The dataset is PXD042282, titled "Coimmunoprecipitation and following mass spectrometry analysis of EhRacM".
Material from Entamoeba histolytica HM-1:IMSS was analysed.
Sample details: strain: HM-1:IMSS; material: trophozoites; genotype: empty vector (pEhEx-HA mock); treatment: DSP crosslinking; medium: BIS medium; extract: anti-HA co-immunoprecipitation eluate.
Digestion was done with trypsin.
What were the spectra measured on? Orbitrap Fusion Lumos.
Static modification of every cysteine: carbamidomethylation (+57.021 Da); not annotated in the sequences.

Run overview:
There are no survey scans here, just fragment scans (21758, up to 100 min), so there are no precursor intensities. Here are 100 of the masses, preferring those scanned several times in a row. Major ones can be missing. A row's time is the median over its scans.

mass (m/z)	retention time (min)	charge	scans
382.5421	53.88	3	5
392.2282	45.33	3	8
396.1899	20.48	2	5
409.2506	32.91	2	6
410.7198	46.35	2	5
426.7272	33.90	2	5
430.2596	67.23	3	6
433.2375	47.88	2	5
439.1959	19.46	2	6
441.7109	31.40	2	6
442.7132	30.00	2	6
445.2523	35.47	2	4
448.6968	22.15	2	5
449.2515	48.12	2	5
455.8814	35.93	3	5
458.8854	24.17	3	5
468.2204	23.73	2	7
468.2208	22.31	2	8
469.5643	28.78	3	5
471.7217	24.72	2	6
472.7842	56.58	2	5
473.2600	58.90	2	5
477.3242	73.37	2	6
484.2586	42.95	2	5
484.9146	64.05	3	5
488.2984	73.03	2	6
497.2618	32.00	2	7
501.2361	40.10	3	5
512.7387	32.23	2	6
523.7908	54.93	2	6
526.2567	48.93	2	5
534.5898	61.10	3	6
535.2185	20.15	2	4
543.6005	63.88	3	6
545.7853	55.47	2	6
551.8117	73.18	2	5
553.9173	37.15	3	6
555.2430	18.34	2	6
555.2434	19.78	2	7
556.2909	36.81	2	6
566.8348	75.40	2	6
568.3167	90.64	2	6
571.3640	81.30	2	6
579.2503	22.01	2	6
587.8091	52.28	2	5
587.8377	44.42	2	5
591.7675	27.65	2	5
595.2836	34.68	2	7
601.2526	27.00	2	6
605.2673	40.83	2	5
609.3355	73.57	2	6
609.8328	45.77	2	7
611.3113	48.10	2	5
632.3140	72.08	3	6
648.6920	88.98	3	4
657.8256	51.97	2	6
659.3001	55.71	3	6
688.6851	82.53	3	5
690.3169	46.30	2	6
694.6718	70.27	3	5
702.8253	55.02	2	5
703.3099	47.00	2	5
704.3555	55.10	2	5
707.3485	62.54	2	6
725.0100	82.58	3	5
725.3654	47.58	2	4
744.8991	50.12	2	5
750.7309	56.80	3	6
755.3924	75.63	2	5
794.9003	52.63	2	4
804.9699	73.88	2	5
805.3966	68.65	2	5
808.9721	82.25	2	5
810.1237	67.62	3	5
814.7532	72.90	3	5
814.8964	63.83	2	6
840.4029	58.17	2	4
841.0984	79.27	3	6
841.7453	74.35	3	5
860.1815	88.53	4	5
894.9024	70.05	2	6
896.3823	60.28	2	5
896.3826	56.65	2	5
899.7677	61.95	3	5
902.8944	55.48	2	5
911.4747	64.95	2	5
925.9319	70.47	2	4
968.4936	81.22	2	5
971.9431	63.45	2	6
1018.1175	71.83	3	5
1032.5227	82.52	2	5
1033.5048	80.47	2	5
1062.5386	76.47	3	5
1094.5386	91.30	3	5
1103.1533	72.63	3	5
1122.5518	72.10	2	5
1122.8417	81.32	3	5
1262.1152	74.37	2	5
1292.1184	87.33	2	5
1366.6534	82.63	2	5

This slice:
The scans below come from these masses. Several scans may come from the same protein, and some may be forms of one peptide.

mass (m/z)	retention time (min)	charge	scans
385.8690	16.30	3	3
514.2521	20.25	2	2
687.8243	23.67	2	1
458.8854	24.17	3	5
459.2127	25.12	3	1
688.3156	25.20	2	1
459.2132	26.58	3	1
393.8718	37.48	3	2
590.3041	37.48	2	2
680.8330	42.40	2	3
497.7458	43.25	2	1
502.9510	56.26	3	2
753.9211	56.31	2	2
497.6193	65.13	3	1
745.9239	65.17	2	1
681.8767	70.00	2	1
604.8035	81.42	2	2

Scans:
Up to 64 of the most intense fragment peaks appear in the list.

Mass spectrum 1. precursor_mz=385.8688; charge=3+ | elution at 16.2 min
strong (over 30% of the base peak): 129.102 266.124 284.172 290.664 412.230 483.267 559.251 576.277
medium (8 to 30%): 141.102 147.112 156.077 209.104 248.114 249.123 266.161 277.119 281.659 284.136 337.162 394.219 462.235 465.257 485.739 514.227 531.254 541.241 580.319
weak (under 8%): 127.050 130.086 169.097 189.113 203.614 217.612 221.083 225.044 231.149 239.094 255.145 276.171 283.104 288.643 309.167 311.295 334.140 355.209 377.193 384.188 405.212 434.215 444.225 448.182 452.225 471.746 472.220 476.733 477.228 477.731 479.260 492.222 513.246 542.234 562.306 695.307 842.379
What it could be:
  KFEGNPAGAHK [99%]
Fragment assignments: {"y1": 147.112, "y2": 284.172, "y3": 355.209, "y4": 412.230, "y5": 483.267, "y6": 580.319, "y6^2+": 290.664, "b2": 276.171, "b3": 405.212, "b4": 462.235, "b5": 576.277, "b5^2+": 288.643, "y1-H2O": 129.102, "y1-NH3": 130.086, "y2-H2O": 266.161, "y4-H2O": 394.219, "b4-H2O": 444.225, "b5-NH3": 559.251, "int PA-CO": 141.102, "int PA": 169.097, "int AH": 209.104, "int FE-CO": 249.123, "int GAH": 266.124, "int FE": 277.119, "int FEG": 334.140, "int AGAH": 337.162, "int PAGAH": 434.215, "int FEGN": 448.182}

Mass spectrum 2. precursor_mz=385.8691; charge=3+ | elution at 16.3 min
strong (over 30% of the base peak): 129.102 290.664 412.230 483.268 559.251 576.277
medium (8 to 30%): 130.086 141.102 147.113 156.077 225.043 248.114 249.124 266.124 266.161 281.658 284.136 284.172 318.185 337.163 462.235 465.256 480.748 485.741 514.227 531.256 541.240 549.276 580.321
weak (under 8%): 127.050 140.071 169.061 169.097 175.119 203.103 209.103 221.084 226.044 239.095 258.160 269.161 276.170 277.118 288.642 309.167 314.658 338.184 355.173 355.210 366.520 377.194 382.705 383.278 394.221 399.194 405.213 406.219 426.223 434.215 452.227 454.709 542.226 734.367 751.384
Same precursor as scan 1 and at about the same time. The peaks in common include that scan's b5^2+, y1, y2, y3, y4, y5, y6 and y6^2+.
What it could be:
  KFEGNPAGAHK [99%]
Fragment assignments: {"y1": 147.113, "y2": 284.172, "y3": 355.210, "y4": 412.230, "y5": 483.268, "y6": 580.321, "y6^2+": 290.664, "y8": 751.384, "b2": 276.170, "b3": 405.213, "b4": 462.235, "b5": 576.277, "b5^2+": 288.642, "y1-H2O": 129.102, "y1-NH3": 130.086, "y2-H2O": 266.161, "y3-NH3": 338.184, "y4-H2O": 394.221, "b2-H2O": 258.160, "b5-NH3": 559.251, "int PA-CO": 141.102, "int PA": 169.097, "int AH": 209.103, "int FE-CO": 249.124, "int GAH": 266.124, "int FE": 277.118, "int AGAH": 337.163, "int PAGAH": 434.215}

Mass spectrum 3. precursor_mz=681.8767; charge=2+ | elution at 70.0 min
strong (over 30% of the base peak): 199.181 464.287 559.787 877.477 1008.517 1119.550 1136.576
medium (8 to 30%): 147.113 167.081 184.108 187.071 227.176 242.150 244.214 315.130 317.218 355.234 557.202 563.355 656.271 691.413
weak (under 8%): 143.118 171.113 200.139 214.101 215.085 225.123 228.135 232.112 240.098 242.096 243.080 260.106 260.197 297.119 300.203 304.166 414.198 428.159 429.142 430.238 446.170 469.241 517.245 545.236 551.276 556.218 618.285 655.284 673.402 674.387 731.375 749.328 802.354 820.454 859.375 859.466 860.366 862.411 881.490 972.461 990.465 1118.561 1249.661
What it could be:
  LIQMGEQVFGIK [99%]
Fragment assignments: {"y1": 147.113, "y2": 260.197, "y3": 317.218, "y4": 464.287, "y5": 563.355, "y6": 691.413, "y7": 820.454, "y8": 877.477, "y9": 1008.517, "y10": 1136.576, "y11": 1249.661, "b2": 227.176, "b3": 355.234, "y6-NH3": 674.387, "y8-H2O": 859.466, "y8-H2O^2+": 430.238, "y10-H2O": 1118.561, "y10-NH3": 1119.550, "y10-H2O^2+": 559.787, "a2": 199.181, "int GI-CO": 143.118, "int GI": 171.113, "int GE": 187.071, "int QV-CO": 200.139, "int QV": 228.135, "int QM-CO": 232.112, "int IQ": 242.150, "int QM": 260.106, "int GEQ-H2O": 297.119, "int VFG": 304.166, "int GEQ": 315.130, "int GEQV": 414.198, "int QMGE": 446.170}

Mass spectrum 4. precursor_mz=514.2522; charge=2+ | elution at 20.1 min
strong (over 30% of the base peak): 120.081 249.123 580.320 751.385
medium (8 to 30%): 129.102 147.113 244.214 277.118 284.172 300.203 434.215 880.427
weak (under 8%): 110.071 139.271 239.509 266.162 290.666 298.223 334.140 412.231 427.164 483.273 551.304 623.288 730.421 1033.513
Against scan 1, the neutral mass is about 128.09 Da lighter. Recurring here: scan 1's y1, y2, y4, y6 and y6^2+. Moved by the same mass: scan 1's b3 to 277.118 (b2 here), b4 to 334.140 (b3 here).
What it could be:
  FEGNPAGAHK [99%]
Fragment assignments: {"y1": 147.113, "y2": 284.172, "y4": 412.231, "y6": 580.320, "y6^2+": 290.666, "y8": 751.385, "y9": 880.427, "b2": 277.118, "b3": 334.140, "y1-H2O": 129.102, "y2-H2O": 266.162, "a2": 249.123, "int PAGAH": 434.215, "imm. H": 110.071, "imm. F": 120.081}

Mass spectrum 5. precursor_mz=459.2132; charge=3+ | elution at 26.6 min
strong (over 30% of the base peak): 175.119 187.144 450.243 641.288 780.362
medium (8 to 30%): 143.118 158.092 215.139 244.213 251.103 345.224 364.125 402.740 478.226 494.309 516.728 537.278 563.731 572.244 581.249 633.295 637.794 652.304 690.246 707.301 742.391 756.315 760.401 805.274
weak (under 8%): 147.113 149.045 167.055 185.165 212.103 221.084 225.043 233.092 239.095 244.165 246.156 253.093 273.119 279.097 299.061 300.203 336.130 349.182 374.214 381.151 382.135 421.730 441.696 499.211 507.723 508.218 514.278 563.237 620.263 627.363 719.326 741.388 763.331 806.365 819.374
What it could be:
  TLEN[Deamidated]HQDYQAR [95%]
Fragment assignments: {"y1": 175.119, "y2": 246.156, "y3": 374.214, "y4": 537.278, "y5": 652.304, "y6": 780.362, "y8^2+": 516.728, "y9^2+": 581.249, "y10^2+": 637.794, "b2": 215.139, "y1-NH3": 158.092, "y6-NH3": 763.331, "y8-H2O^2+": 507.723, "y8-NH3^2+": 508.218, "y9-H2O^2+": 572.244, "b6-NH3": 707.301, "a2": 187.144, "int DY-CO": 251.103, "int N[Deamidated]H": 253.093, "int DY": 279.097, "int EN[Deamidated]H-H2O": 364.125, "int N[Deamidated]HQ": 381.151, "int EN[Deamidated]H": 382.135}

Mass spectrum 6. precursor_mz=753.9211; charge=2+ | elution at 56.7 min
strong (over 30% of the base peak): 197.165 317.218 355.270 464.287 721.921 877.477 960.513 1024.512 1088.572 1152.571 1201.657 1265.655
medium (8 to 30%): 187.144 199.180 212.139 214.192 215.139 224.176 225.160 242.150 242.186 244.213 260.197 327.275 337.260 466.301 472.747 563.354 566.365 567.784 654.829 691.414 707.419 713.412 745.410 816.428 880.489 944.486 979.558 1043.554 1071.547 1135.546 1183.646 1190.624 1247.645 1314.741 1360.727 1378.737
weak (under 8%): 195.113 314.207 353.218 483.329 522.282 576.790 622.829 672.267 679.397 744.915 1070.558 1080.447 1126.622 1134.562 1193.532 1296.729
Relative to scan 3, the neutral mass is about 144.09 Da heavier. Recurring here: scan 3's y2, y3, y4, y5, y6 and y8.
What it could be:
  KLIQM[Oxidation]GEQVFGIK [99%]
Fragment assignments: {"y2": 260.197, "y3": 317.218, "y4": 464.287, "y5": 563.354, "y6": 691.414, "y8": 877.477, "y9": 1024.512, "y10": 1152.571, "y10^2+": 576.790, "y11": 1265.655, "y12": 1378.737, "b2": 242.186, "b3": 355.270, "b4": 483.329, "b7": 816.428, "b8": 944.486, "b8^2+": 472.747, "b9": 1043.554, "b9^2+": 522.282, "b10": 1190.624, "b11": 1247.645, "b12": 1360.727, "y9-CH4SO": 960.513, "y10-CH4SO": 1088.572, "y10-H2O": 1134.562, "y10-NH3": 1135.546, "y10-H2O^2+": 567.784, "y11-CH4SO": 1201.657, "y12-CH4SO": 1314.741, "b2-H2O": 224.176, "b2-NH3": 225.160, "b3-H2O": 337.260, "b4-NH3": 466.301, "b5-CH4SO": 566.365, "b8-CH4SO": 880.489, "b9-CH4SO": 979.558, "b10-CH4SO": 1126.622, "b11-CH4SO": 1183.646, "b12-CH4SO": 1296.729, "a2": 214.192, "a3": 327.275, "p-CH4SO^2+": 721.921, "p-H2O^2+": 744.915, "p-NH3^2+": 745.410, "int IQ": 242.150}

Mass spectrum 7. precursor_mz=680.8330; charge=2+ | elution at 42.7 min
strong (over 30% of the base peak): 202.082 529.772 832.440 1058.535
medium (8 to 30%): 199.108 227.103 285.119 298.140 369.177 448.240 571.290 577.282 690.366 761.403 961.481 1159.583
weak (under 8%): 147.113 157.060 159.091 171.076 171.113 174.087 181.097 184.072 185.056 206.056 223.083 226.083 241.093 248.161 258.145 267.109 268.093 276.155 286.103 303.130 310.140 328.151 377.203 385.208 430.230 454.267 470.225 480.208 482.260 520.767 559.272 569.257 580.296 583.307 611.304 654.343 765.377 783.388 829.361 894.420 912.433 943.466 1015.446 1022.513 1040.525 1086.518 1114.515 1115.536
What it could be:
  NSTPEAAIEATEK [99%]
Fragment assignments: {"y1": 147.113, "y2": 276.155, "y3": 377.203, "y4": 448.240, "y5": 577.282, "y6": 690.366, "y7": 761.403, "y8": 832.440, "y9": 961.481, "y10": 1058.535, "y10^2+": 529.772, "y11": 1159.583, "y11^2+": 580.296, "b2": 202.082, "b3": 303.130, "y2-H2O": 258.145, "y4-H2O": 430.230, "y5-H2O": 559.272, "y9-H2O": 943.466, "y10-H2O": 1040.525, "y10-H2O^2+": 520.767, "y11-H2O^2+": 571.290, "b2-H2O": 184.072, "b2-NH3": 185.056, "b3-H2O": 285.119, "b3-NH3": 286.103, "a2": 174.087, "int TP-CO": 171.113, "int TP-H2O": 181.097, "int TP": 199.108, "int PE": 227.103, "int PEA": 298.140, "int TPE-H2O": 310.140, "int TPE": 328.151, "int PEAA": 369.177, "int EAAI": 385.208, "int PEAAI": 482.260, "int PEAAIE": 611.304}

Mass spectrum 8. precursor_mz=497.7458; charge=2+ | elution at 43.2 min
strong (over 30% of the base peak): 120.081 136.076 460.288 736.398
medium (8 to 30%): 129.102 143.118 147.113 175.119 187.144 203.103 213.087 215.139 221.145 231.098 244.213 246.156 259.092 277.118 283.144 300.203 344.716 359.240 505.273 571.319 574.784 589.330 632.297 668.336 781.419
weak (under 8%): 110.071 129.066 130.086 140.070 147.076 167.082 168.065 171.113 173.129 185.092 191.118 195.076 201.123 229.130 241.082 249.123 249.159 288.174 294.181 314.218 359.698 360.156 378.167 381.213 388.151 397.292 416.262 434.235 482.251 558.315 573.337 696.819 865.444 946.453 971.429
What it could be:
  EEFETIAR [99%]
Fragment assignments: {"y1": 175.119, "y2": 246.156, "y3": 359.240, "y4": 460.288, "y5": 589.330, "y6": 736.398, "y7": 865.444, "b2": 259.092, "y2-NH3": 229.130, "y5-H2O": 571.319, "y6-H2O^2+": 359.698, "b2-H2O": 241.082, "b3-H2O": 388.151, "a2": 231.098, "a3": 378.167, "int TI-CO": 187.144, "int TI": 215.139, "int EF-CO": 249.123, "int EF": 277.118, "imm. F": 120.081}

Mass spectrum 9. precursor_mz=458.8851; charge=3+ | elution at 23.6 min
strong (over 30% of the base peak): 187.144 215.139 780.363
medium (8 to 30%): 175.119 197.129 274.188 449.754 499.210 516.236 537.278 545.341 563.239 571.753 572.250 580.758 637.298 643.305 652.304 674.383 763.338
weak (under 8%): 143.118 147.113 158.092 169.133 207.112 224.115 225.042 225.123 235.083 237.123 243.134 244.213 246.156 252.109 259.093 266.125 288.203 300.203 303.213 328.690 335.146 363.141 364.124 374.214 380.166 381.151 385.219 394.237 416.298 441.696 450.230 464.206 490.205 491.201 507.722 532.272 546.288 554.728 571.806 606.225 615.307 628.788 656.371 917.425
Relative to scan 5, the neutral mass is about 0.98 Da lighter. Recurring here: scan 5's b2, y1, y2, y3, y4, y5 and y6. Moved by the same mass, divided by the ion's charge: that scan's y8^2+ to 516.236, y9^2+ to 580.758, y10^2+ to 637.298.
What it could be:
  TLENHQDYQAR [99%]
Fragment assignments: {"y1": 175.119, "y2": 246.156, "y3": 374.214, "y4": 537.278, "y5": 652.304, "y6": 780.363, "y7": 917.425, "y8^2+": 516.236, "y9^2+": 580.758, "y10^2+": 637.298, "b2": 215.139, "y1-NH3": 158.092, "y6-NH3": 763.338, "y8-NH3^2+": 507.722, "y9-H2O^2+": 571.753, "y9-NH3^2+": 572.250, "y10-NH3^2+": 628.788, "b2-H2O": 197.129, "a2": 187.144, "int NH-CO": 224.115, "int LE-H2O": 225.123, "int LE": 243.134, "int NH": 252.109, "int HQ": 266.125, "int ENH-H2O": 363.141, "int NHQ": 380.166, "int ENH": 381.151}

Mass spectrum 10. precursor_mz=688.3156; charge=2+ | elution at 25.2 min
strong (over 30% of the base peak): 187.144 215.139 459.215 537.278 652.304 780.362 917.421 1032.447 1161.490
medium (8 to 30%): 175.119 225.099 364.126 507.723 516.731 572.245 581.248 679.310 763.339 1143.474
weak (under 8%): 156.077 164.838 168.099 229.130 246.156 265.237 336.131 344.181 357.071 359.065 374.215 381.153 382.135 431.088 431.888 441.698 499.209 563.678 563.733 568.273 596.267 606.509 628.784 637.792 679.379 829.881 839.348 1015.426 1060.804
The same neutral mass as scan 5, in a different charge state. Shared peaks include scan 5's y2, y3, y4, y5, y6, y8^2+, y9^2+ and y10^2+.
What it could be:
  TLEN[Deamidated]HQDYQAR [99%]
Fragment assignments: {"y1": 175.119, "y2": 246.156, "y3": 374.215, "y4": 537.278, "y5": 652.304, "y6": 780.362, "y7": 917.421, "y8": 1032.447, "y8^2+": 516.731, "y9": 1161.490, "y9^2+": 581.248, "y10^2+": 637.792, "b2": 215.139, "b3": 344.181, "b5": 596.267, "b7": 839.348, "y2-NH3": 229.130, "y6-NH3": 763.339, "y8-NH3": 1015.426, "y8-H2O^2+": 507.723, "y9-H2O": 1143.474, "y9-H2O^2+": 572.245, "y10-H2O^2+": 628.784, "a2": 187.144, "a5": 568.273, "p-H2O^2+": 679.310, "int EN[Deamidated]H-H2O": 364.126, "int N[Deamidated]HQ": 381.153, "int EN[Deamidated]H": 382.135}

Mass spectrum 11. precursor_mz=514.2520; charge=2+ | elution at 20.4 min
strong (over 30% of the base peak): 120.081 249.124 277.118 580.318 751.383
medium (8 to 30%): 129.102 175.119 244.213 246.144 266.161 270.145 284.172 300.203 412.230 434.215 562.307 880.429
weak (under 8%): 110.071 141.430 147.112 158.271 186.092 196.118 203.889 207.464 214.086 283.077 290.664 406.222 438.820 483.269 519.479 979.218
Same precursor as scan 4 and at about the same time. Shared peaks include that scan's b2, y1, y2, y4, y6, y6^2+, y8 and y9.
What it could be:
  FEGNPAGAHK [99%]
Fragment assignments: {"y1": 147.112, "y2": 284.172, "y4": 412.230, "y5": 483.269, "y6": 580.318, "y6^2+": 290.664, "y8": 751.383, "y9": 880.429, "b2": 277.118, "y1-H2O": 129.102, "y2-H2O": 266.161, "a2": 249.124, "int PAGAH": 434.215, "imm. H": 110.071, "imm. F": 120.081}

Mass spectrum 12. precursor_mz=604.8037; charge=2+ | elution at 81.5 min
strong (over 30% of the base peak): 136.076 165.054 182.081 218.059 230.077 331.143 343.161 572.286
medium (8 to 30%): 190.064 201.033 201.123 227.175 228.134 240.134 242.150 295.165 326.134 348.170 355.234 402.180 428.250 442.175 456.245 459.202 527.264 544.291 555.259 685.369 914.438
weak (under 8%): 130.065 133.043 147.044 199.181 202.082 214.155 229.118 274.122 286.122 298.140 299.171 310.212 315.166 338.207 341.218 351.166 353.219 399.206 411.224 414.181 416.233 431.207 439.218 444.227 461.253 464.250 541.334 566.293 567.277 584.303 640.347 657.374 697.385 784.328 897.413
What it could be:
  GCLQILNDIY [99%]
Fragment assignments: {"y1": 182.081, "y2": 295.165, "b2": 218.059, "b3": 331.143, "b4": 459.202, "b5": 572.286, "b6": 685.369, "b8": 914.438, "b4-NH3": 442.175, "b5-NH3": 555.259, "b8-NH3": 897.413, "a2": 190.064, "a4": 431.207, "a5": 544.291, "a6": 657.374, "int IL-CO": 199.181, "int DI-CO": 201.123, "int ND-CO": 202.082, "int LQ-CO": 214.155, "int IL": 227.175, "int LN": 228.134, "int DI": 229.118, "int ND": 230.077, "int LQ": 242.150, "int CL": 274.122, "int ILN": 341.218, "int LND": 343.161, "int LQI": 355.234, "int CLQ": 402.180, "int ILND": 456.245, "imm. C(cam)": 133.043, "imm. Y": 136.076}

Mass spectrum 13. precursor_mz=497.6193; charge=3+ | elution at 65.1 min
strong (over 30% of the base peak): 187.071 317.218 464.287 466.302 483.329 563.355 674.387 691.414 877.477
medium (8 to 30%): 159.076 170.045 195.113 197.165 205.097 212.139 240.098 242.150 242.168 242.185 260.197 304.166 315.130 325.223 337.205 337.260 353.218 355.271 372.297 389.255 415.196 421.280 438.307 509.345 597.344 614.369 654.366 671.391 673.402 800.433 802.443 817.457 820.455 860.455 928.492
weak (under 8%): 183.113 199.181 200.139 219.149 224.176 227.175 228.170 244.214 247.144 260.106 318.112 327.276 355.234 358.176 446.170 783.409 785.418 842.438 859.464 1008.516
Against scan 6, the neutral mass is about 15.99 Da lighter. The peaks in common include scan 6's b3, b4, y2, y3, y4, y5, y6 and y8. Moved by the same mass: that scan's b7 to 800.433, b8 to 928.492, y9 to 1008.516.
What it could be:
  KLIQMGEQVFGIK [99%]
Fragment assignments: {"y2": 260.197, "y3": 317.218, "y4": 464.287, "y5": 563.355, "y6": 691.414, "y7": 820.455, "y8": 877.477, "y9": 1008.516, "b2": 242.185, "b3": 355.271, "b4": 483.329, "b4^2+": 242.168, "b5": 614.369, "b6": 671.391, "b7": 800.433, "b8": 928.492, "y6-NH3": 674.387, "y7-H2O": 802.443, "y8-H2O": 859.464, "y8-NH3": 860.455, "b2-H2O": 224.176, "b3-H2O": 337.260, "b4-NH3": 466.302, "b5-NH3": 597.344, "b6-NH3": 654.366, "b7-NH3": 783.409, "a3": 327.276, "int GE-CO": 159.076, "int GE": 187.071, "int LI-CO": 199.181, "int FG": 205.097, "int VF-CO": 219.149, "int LI": 227.175, "int IQ": 242.150, "int VF": 247.144, "int QM": 260.106, "int VFG": 304.166, "int GEQ": 315.130, "int MGE": 318.112, "int LIQ": 355.234, "int QMGE": 446.170}

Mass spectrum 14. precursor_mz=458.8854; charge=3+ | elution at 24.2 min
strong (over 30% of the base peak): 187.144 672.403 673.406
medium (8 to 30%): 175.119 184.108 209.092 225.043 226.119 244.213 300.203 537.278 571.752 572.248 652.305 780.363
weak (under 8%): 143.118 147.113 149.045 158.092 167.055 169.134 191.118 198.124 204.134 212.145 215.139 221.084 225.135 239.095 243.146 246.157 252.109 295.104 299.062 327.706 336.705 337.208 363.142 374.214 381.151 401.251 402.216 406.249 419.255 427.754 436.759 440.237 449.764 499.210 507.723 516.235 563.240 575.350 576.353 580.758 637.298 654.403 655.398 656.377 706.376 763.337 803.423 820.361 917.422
The same precursor as scan 9. The peaks in common include that scan's y3, y4, y5, y6, y7, y8^2+, y9^2+ and y10^2+.
What it could be:
  TLENHQDYQAR [99%]
Fragment assignments: {"y1": 175.119, "y2": 246.157, "y3": 374.214, "y4": 537.278, "y5": 652.305, "y6": 780.363, "y7": 917.422, "y8^2+": 516.235, "y9^2+": 580.758, "y10^2+": 637.298, "b2": 215.139, "y1-NH3": 158.092, "y6-NH3": 763.337, "y8-NH3^2+": 507.723, "y9-H2O^2+": 571.752, "y9-NH3^2+": 572.248, "b7-H2O": 820.361, "a2": 187.144, "int ENH-H2O": 363.142, "int ENH": 381.151}

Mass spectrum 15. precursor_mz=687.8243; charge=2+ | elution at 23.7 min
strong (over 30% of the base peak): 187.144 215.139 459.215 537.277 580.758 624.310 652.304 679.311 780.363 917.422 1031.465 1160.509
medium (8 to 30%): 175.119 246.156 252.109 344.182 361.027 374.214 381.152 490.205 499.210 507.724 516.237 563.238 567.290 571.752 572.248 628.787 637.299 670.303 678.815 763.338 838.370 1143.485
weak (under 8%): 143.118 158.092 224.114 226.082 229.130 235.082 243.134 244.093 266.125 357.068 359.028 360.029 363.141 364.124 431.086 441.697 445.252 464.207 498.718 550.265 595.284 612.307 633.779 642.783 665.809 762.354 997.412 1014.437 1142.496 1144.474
The same neutral mass as scan 14, in a different charge state. Shared peaks include scan 14's y3, y4, y5, y6, y7, y8^2+, y9^2+ and y10^2+.
What it could be:
  TLENHQDYQAR [99%]
Fragment assignments: {"y1": 175.119, "y2": 246.156, "y3": 374.214, "y4": 537.277, "y5": 652.304, "y6": 780.363, "y7": 917.422, "y7^2+": 459.215, "y8": 1031.465, "y8^2+": 516.237, "y9": 1160.509, "y9^2+": 580.758, "y10^2+": 637.299, "b2": 215.139, "b3": 344.182, "b5": 595.284, "b7": 838.370, "y1-NH3": 158.092, "y2-NH3": 229.130, "y6-H2O": 762.354, "y6-NH3": 763.338, "y8-NH3": 1014.437, "y8-NH3^2+": 507.724, "y9-H2O": 1142.496, "y9-NH3": 1143.485, "y9-H2O^2+": 571.752, "y9-NH3^2+": 572.248, "y10-NH3^2+": 628.787, "a2": 187.144, "a5": 567.290, "p-H2O^2+": 678.815, "p-NH3^2+": 679.311, "int NH-CO": 224.114, "int EN-H2O": 226.082, "int LE": 243.134, "int EN": 244.093, "int NH": 252.109, "int HQ": 266.125, "int ENH-H2O": 363.141, "int ENH": 381.152}

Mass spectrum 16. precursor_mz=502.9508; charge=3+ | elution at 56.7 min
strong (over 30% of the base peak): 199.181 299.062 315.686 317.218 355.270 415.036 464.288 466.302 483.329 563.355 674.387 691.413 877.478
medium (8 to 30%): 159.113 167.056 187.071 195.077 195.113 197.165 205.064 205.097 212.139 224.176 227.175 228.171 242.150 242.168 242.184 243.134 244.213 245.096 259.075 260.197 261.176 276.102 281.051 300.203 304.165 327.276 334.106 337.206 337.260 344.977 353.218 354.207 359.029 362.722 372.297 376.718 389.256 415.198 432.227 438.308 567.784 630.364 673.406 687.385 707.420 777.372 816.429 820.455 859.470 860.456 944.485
Same neutral mass as scan 6, at another charge and at about the same time. Shared peaks include that scan's b7, b8, y2, y3, y4, y5, y6 and y8.
What it could be:
  KLIQM[Oxidation]GEQVFGIK [99%]
Fragment assignments: {"y2": 260.197, "y3": 317.218, "y3^2+": 159.113, "y4": 464.288, "y5": 563.355, "y6": 691.413, "y7": 820.455, "y8": 877.478, "b2": 242.184, "b3": 355.270, "b4": 483.329, "b4^2+": 242.168, "b5": 630.364, "b5^2+": 315.686, "b6": 687.385, "b7": 816.429, "b8": 944.485, "y6-NH3": 674.387, "y8-H2O": 859.470, "y8-NH3": 860.456, "y10-H2O^2+": 567.784, "b2-H2O": 224.176, "b3-H2O": 337.260, "b4-NH3": 466.302, "a3": 327.276, "int GE": 187.071, "int LI-CO": 199.181, "int M[Oxidation]G": 205.064, "int FG": 205.097, "int LI": 227.175, "int IQ": 242.150, "int QM[Oxidation]": 276.102, "int VFG": 304.165, "int M[Oxidation]GE": 334.106, "int QVFG": 432.227}

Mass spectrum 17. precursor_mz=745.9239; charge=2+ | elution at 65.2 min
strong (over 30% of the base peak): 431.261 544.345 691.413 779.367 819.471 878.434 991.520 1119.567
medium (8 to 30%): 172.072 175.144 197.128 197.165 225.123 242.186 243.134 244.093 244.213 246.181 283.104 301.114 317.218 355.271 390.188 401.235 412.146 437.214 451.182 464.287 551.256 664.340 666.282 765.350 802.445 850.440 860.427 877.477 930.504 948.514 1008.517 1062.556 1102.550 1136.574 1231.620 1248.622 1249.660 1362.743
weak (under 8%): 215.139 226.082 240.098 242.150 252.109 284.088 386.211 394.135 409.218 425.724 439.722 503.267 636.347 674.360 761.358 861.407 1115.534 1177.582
Same neutral mass as scan 13, in a different charge state and at about the same time. The peaks in common include scan 13's b2, b3, y3, y4, y6, y8 and y9.
What it could be:
  KLIQMGEQVFGIK [99%]
Fragment assignments: {"y3": 317.218, "y4": 464.287, "y6": 691.413, "y8": 877.477, "y9": 1008.517, "y10": 1136.574, "y11": 1249.660, "y12": 1362.743, "b2": 242.186, "b3": 355.271, "y7-H2O": 802.445}

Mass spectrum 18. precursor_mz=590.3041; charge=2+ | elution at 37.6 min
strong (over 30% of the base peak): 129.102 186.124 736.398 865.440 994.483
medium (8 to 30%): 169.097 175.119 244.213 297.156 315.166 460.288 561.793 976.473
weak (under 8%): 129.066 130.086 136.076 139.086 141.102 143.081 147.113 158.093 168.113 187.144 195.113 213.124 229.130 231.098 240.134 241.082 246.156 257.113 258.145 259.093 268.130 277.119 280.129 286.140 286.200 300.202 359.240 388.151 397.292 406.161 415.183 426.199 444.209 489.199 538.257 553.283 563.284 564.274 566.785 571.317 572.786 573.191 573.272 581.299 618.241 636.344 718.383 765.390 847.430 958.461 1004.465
Compared with scan 8, this peptide measures about 185.12 Da heavier. Shared peaks include that scan's y1, y2, y3, y4, y6 and y7. Shifted by that mass: that scan's b2 to 444.209 (b4 here).
What it could be:
  GKEEFETIAR [99%]
Fragment assignments: {"y1": 175.119, "y2": 246.156, "y3": 359.240, "y4": 460.288, "y6": 736.398, "y7": 865.440, "y8": 994.483, "y9^2+": 561.793, "b2": 186.124, "b3": 315.166, "b4": 444.209, "y1-NH3": 158.093, "y2-NH3": 229.130, "y5-H2O": 571.317, "y6-H2O": 718.383, "y7-H2O": 847.430, "y8-H2O": 976.473, "y9-NH3^2+": 553.283, "b2-H2O": 168.113, "b2-NH3": 169.097, "b3-H2O": 297.156, "b4-H2O": 426.199, "b5-H2O": 573.272, "p-H2O^2+": 581.299, "int ET": 231.098, "int KE-H2O": 240.134, "int EE-H2O": 241.082, "int KE": 258.145, "int EE": 259.093, "int EF": 277.119, "int EEF-H2O": 388.151, "int EEF": 406.161}

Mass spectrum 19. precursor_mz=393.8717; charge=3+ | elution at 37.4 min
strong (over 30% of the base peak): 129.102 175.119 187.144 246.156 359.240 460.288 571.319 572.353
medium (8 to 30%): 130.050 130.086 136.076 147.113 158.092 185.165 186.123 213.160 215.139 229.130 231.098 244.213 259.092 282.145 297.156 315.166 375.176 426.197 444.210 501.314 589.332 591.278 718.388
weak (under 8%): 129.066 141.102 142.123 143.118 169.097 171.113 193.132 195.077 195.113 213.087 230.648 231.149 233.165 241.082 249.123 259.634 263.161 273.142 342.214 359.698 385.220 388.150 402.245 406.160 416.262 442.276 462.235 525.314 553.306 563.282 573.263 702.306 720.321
Same neutral mass as scan 18, in a different charge state and at about the same time. Shared peaks include scan 18's b2, b3, b4, y1, y2, y3 and y4.
What it could be:
  GKEEFETIAR [99%]
Fragment assignments: {"y1": 175.119, "y2": 246.156, "y3": 359.240, "y4": 460.288, "y4^2+": 230.648, "y5": 589.332, "b2": 186.123, "b3": 315.166, "b4": 444.210, "b5": 591.278, "b6": 720.321, "y1-NH3": 158.092, "y2-NH3": 229.130, "y3-NH3": 342.214, "y4-H2O": 442.276, "y5-H2O": 571.319, "y6-H2O": 718.388, "y6-H2O^2+": 359.698, "b2-NH3": 169.097, "b3-H2O": 297.156, "b4-H2O": 426.197, "b5-H2O": 573.263, "b6-H2O": 702.306, "a5": 563.282, "int TI-CO": 187.144, "int ET-H2O": 213.087, "int TI": 215.139, "int ET": 231.098, "int EE-H2O": 241.082, "int EE": 259.092, "int EEF-H2O": 388.150, "int EEF": 406.160}

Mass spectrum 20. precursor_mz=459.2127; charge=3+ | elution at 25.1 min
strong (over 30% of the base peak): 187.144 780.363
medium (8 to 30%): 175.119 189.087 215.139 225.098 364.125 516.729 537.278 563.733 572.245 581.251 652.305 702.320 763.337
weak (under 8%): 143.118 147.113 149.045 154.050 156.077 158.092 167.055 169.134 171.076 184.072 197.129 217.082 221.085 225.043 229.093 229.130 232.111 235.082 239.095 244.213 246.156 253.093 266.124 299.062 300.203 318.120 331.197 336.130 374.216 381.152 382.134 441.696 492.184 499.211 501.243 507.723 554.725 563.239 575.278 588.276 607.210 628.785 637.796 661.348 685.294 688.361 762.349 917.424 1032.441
Same neutral mass as scan 10, at another charge and at about the same time. Shared peaks include that scan's y4, y5, y6, y7, y8, y8^2+, y9^2+ and y10^2+.
What it could be:
  TLEN[Deamidated]HQDYQAR [99%]
Fragment assignments: {"y1": 175.119, "y2": 246.156, "y3": 374.216, "y4": 537.278, "y5": 652.305, "y6": 780.363, "y7": 917.424, "y8": 1032.441, "y8^2+": 516.729, "y9^2+": 581.251, "y10^2+": 637.796, "b2": 215.139, "y1-NH3": 158.092, "y2-NH3": 229.130, "y6-H2O": 762.349, "y6-NH3": 763.337, "y8-H2O^2+": 507.723, "y9-H2O^2+": 572.245, "y10-H2O^2+": 628.785, "b2-H2O": 197.129, "a2": 187.144, "int N[Deamidated]H-CO": 225.098, "int N[Deamidated]H": 253.093, "int HQ": 266.124, "int EN[Deamidated]H-H2O": 364.125, "int N[Deamidated]HQ": 381.152, "int EN[Deamidated]H": 382.134}

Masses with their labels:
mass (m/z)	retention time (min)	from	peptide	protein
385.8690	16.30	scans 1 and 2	KFEGNPAGAHK	ADH3
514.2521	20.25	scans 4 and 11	FEGNPAGAHK	ADH3
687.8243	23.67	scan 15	TLENHQDYQAR	ADH3
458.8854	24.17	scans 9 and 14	TLENHQDYQAR	ADH3
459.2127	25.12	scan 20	TLEN[Deamidated]HQDYQAR	ADH3
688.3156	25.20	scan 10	TLEN[Deamidated]HQDYQAR	ADH3
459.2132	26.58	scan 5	TLEN[Deamidated]HQDYQAR	ADH3
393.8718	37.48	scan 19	GKEEFETIAR	ADH3
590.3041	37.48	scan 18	GKEEFETIAR	ADH3
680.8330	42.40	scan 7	NSTPEAAIEATEK	ADH3
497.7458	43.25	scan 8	EEFETIAR	ADH3
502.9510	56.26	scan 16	KLIQM[Oxidation]GEQVFGIK	ADH3
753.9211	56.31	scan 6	KLIQM[Oxidation]GEQVFGIK	ADH3
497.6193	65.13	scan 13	KLIQMGEQVFGIK	ADH3
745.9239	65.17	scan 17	KLIQMGEQVFGIK	ADH3
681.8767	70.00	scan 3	LIQMGEQVFGIK	ADH3
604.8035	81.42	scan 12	GCLQILNDIY	ADH3

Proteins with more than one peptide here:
- Scans 1, 2, 3, 4, 5, 6, 7, 8, 9, 10, 11, 12, 13, 14, 15, 16, 17, 18, 19 and 20: 9 peptides of NADP-dependent alcohol dehydrogenase 3 (ADH3, Q24857). These scans cover residues 235-245, 307-332, 349-369 and 375-384 of its 384 residues.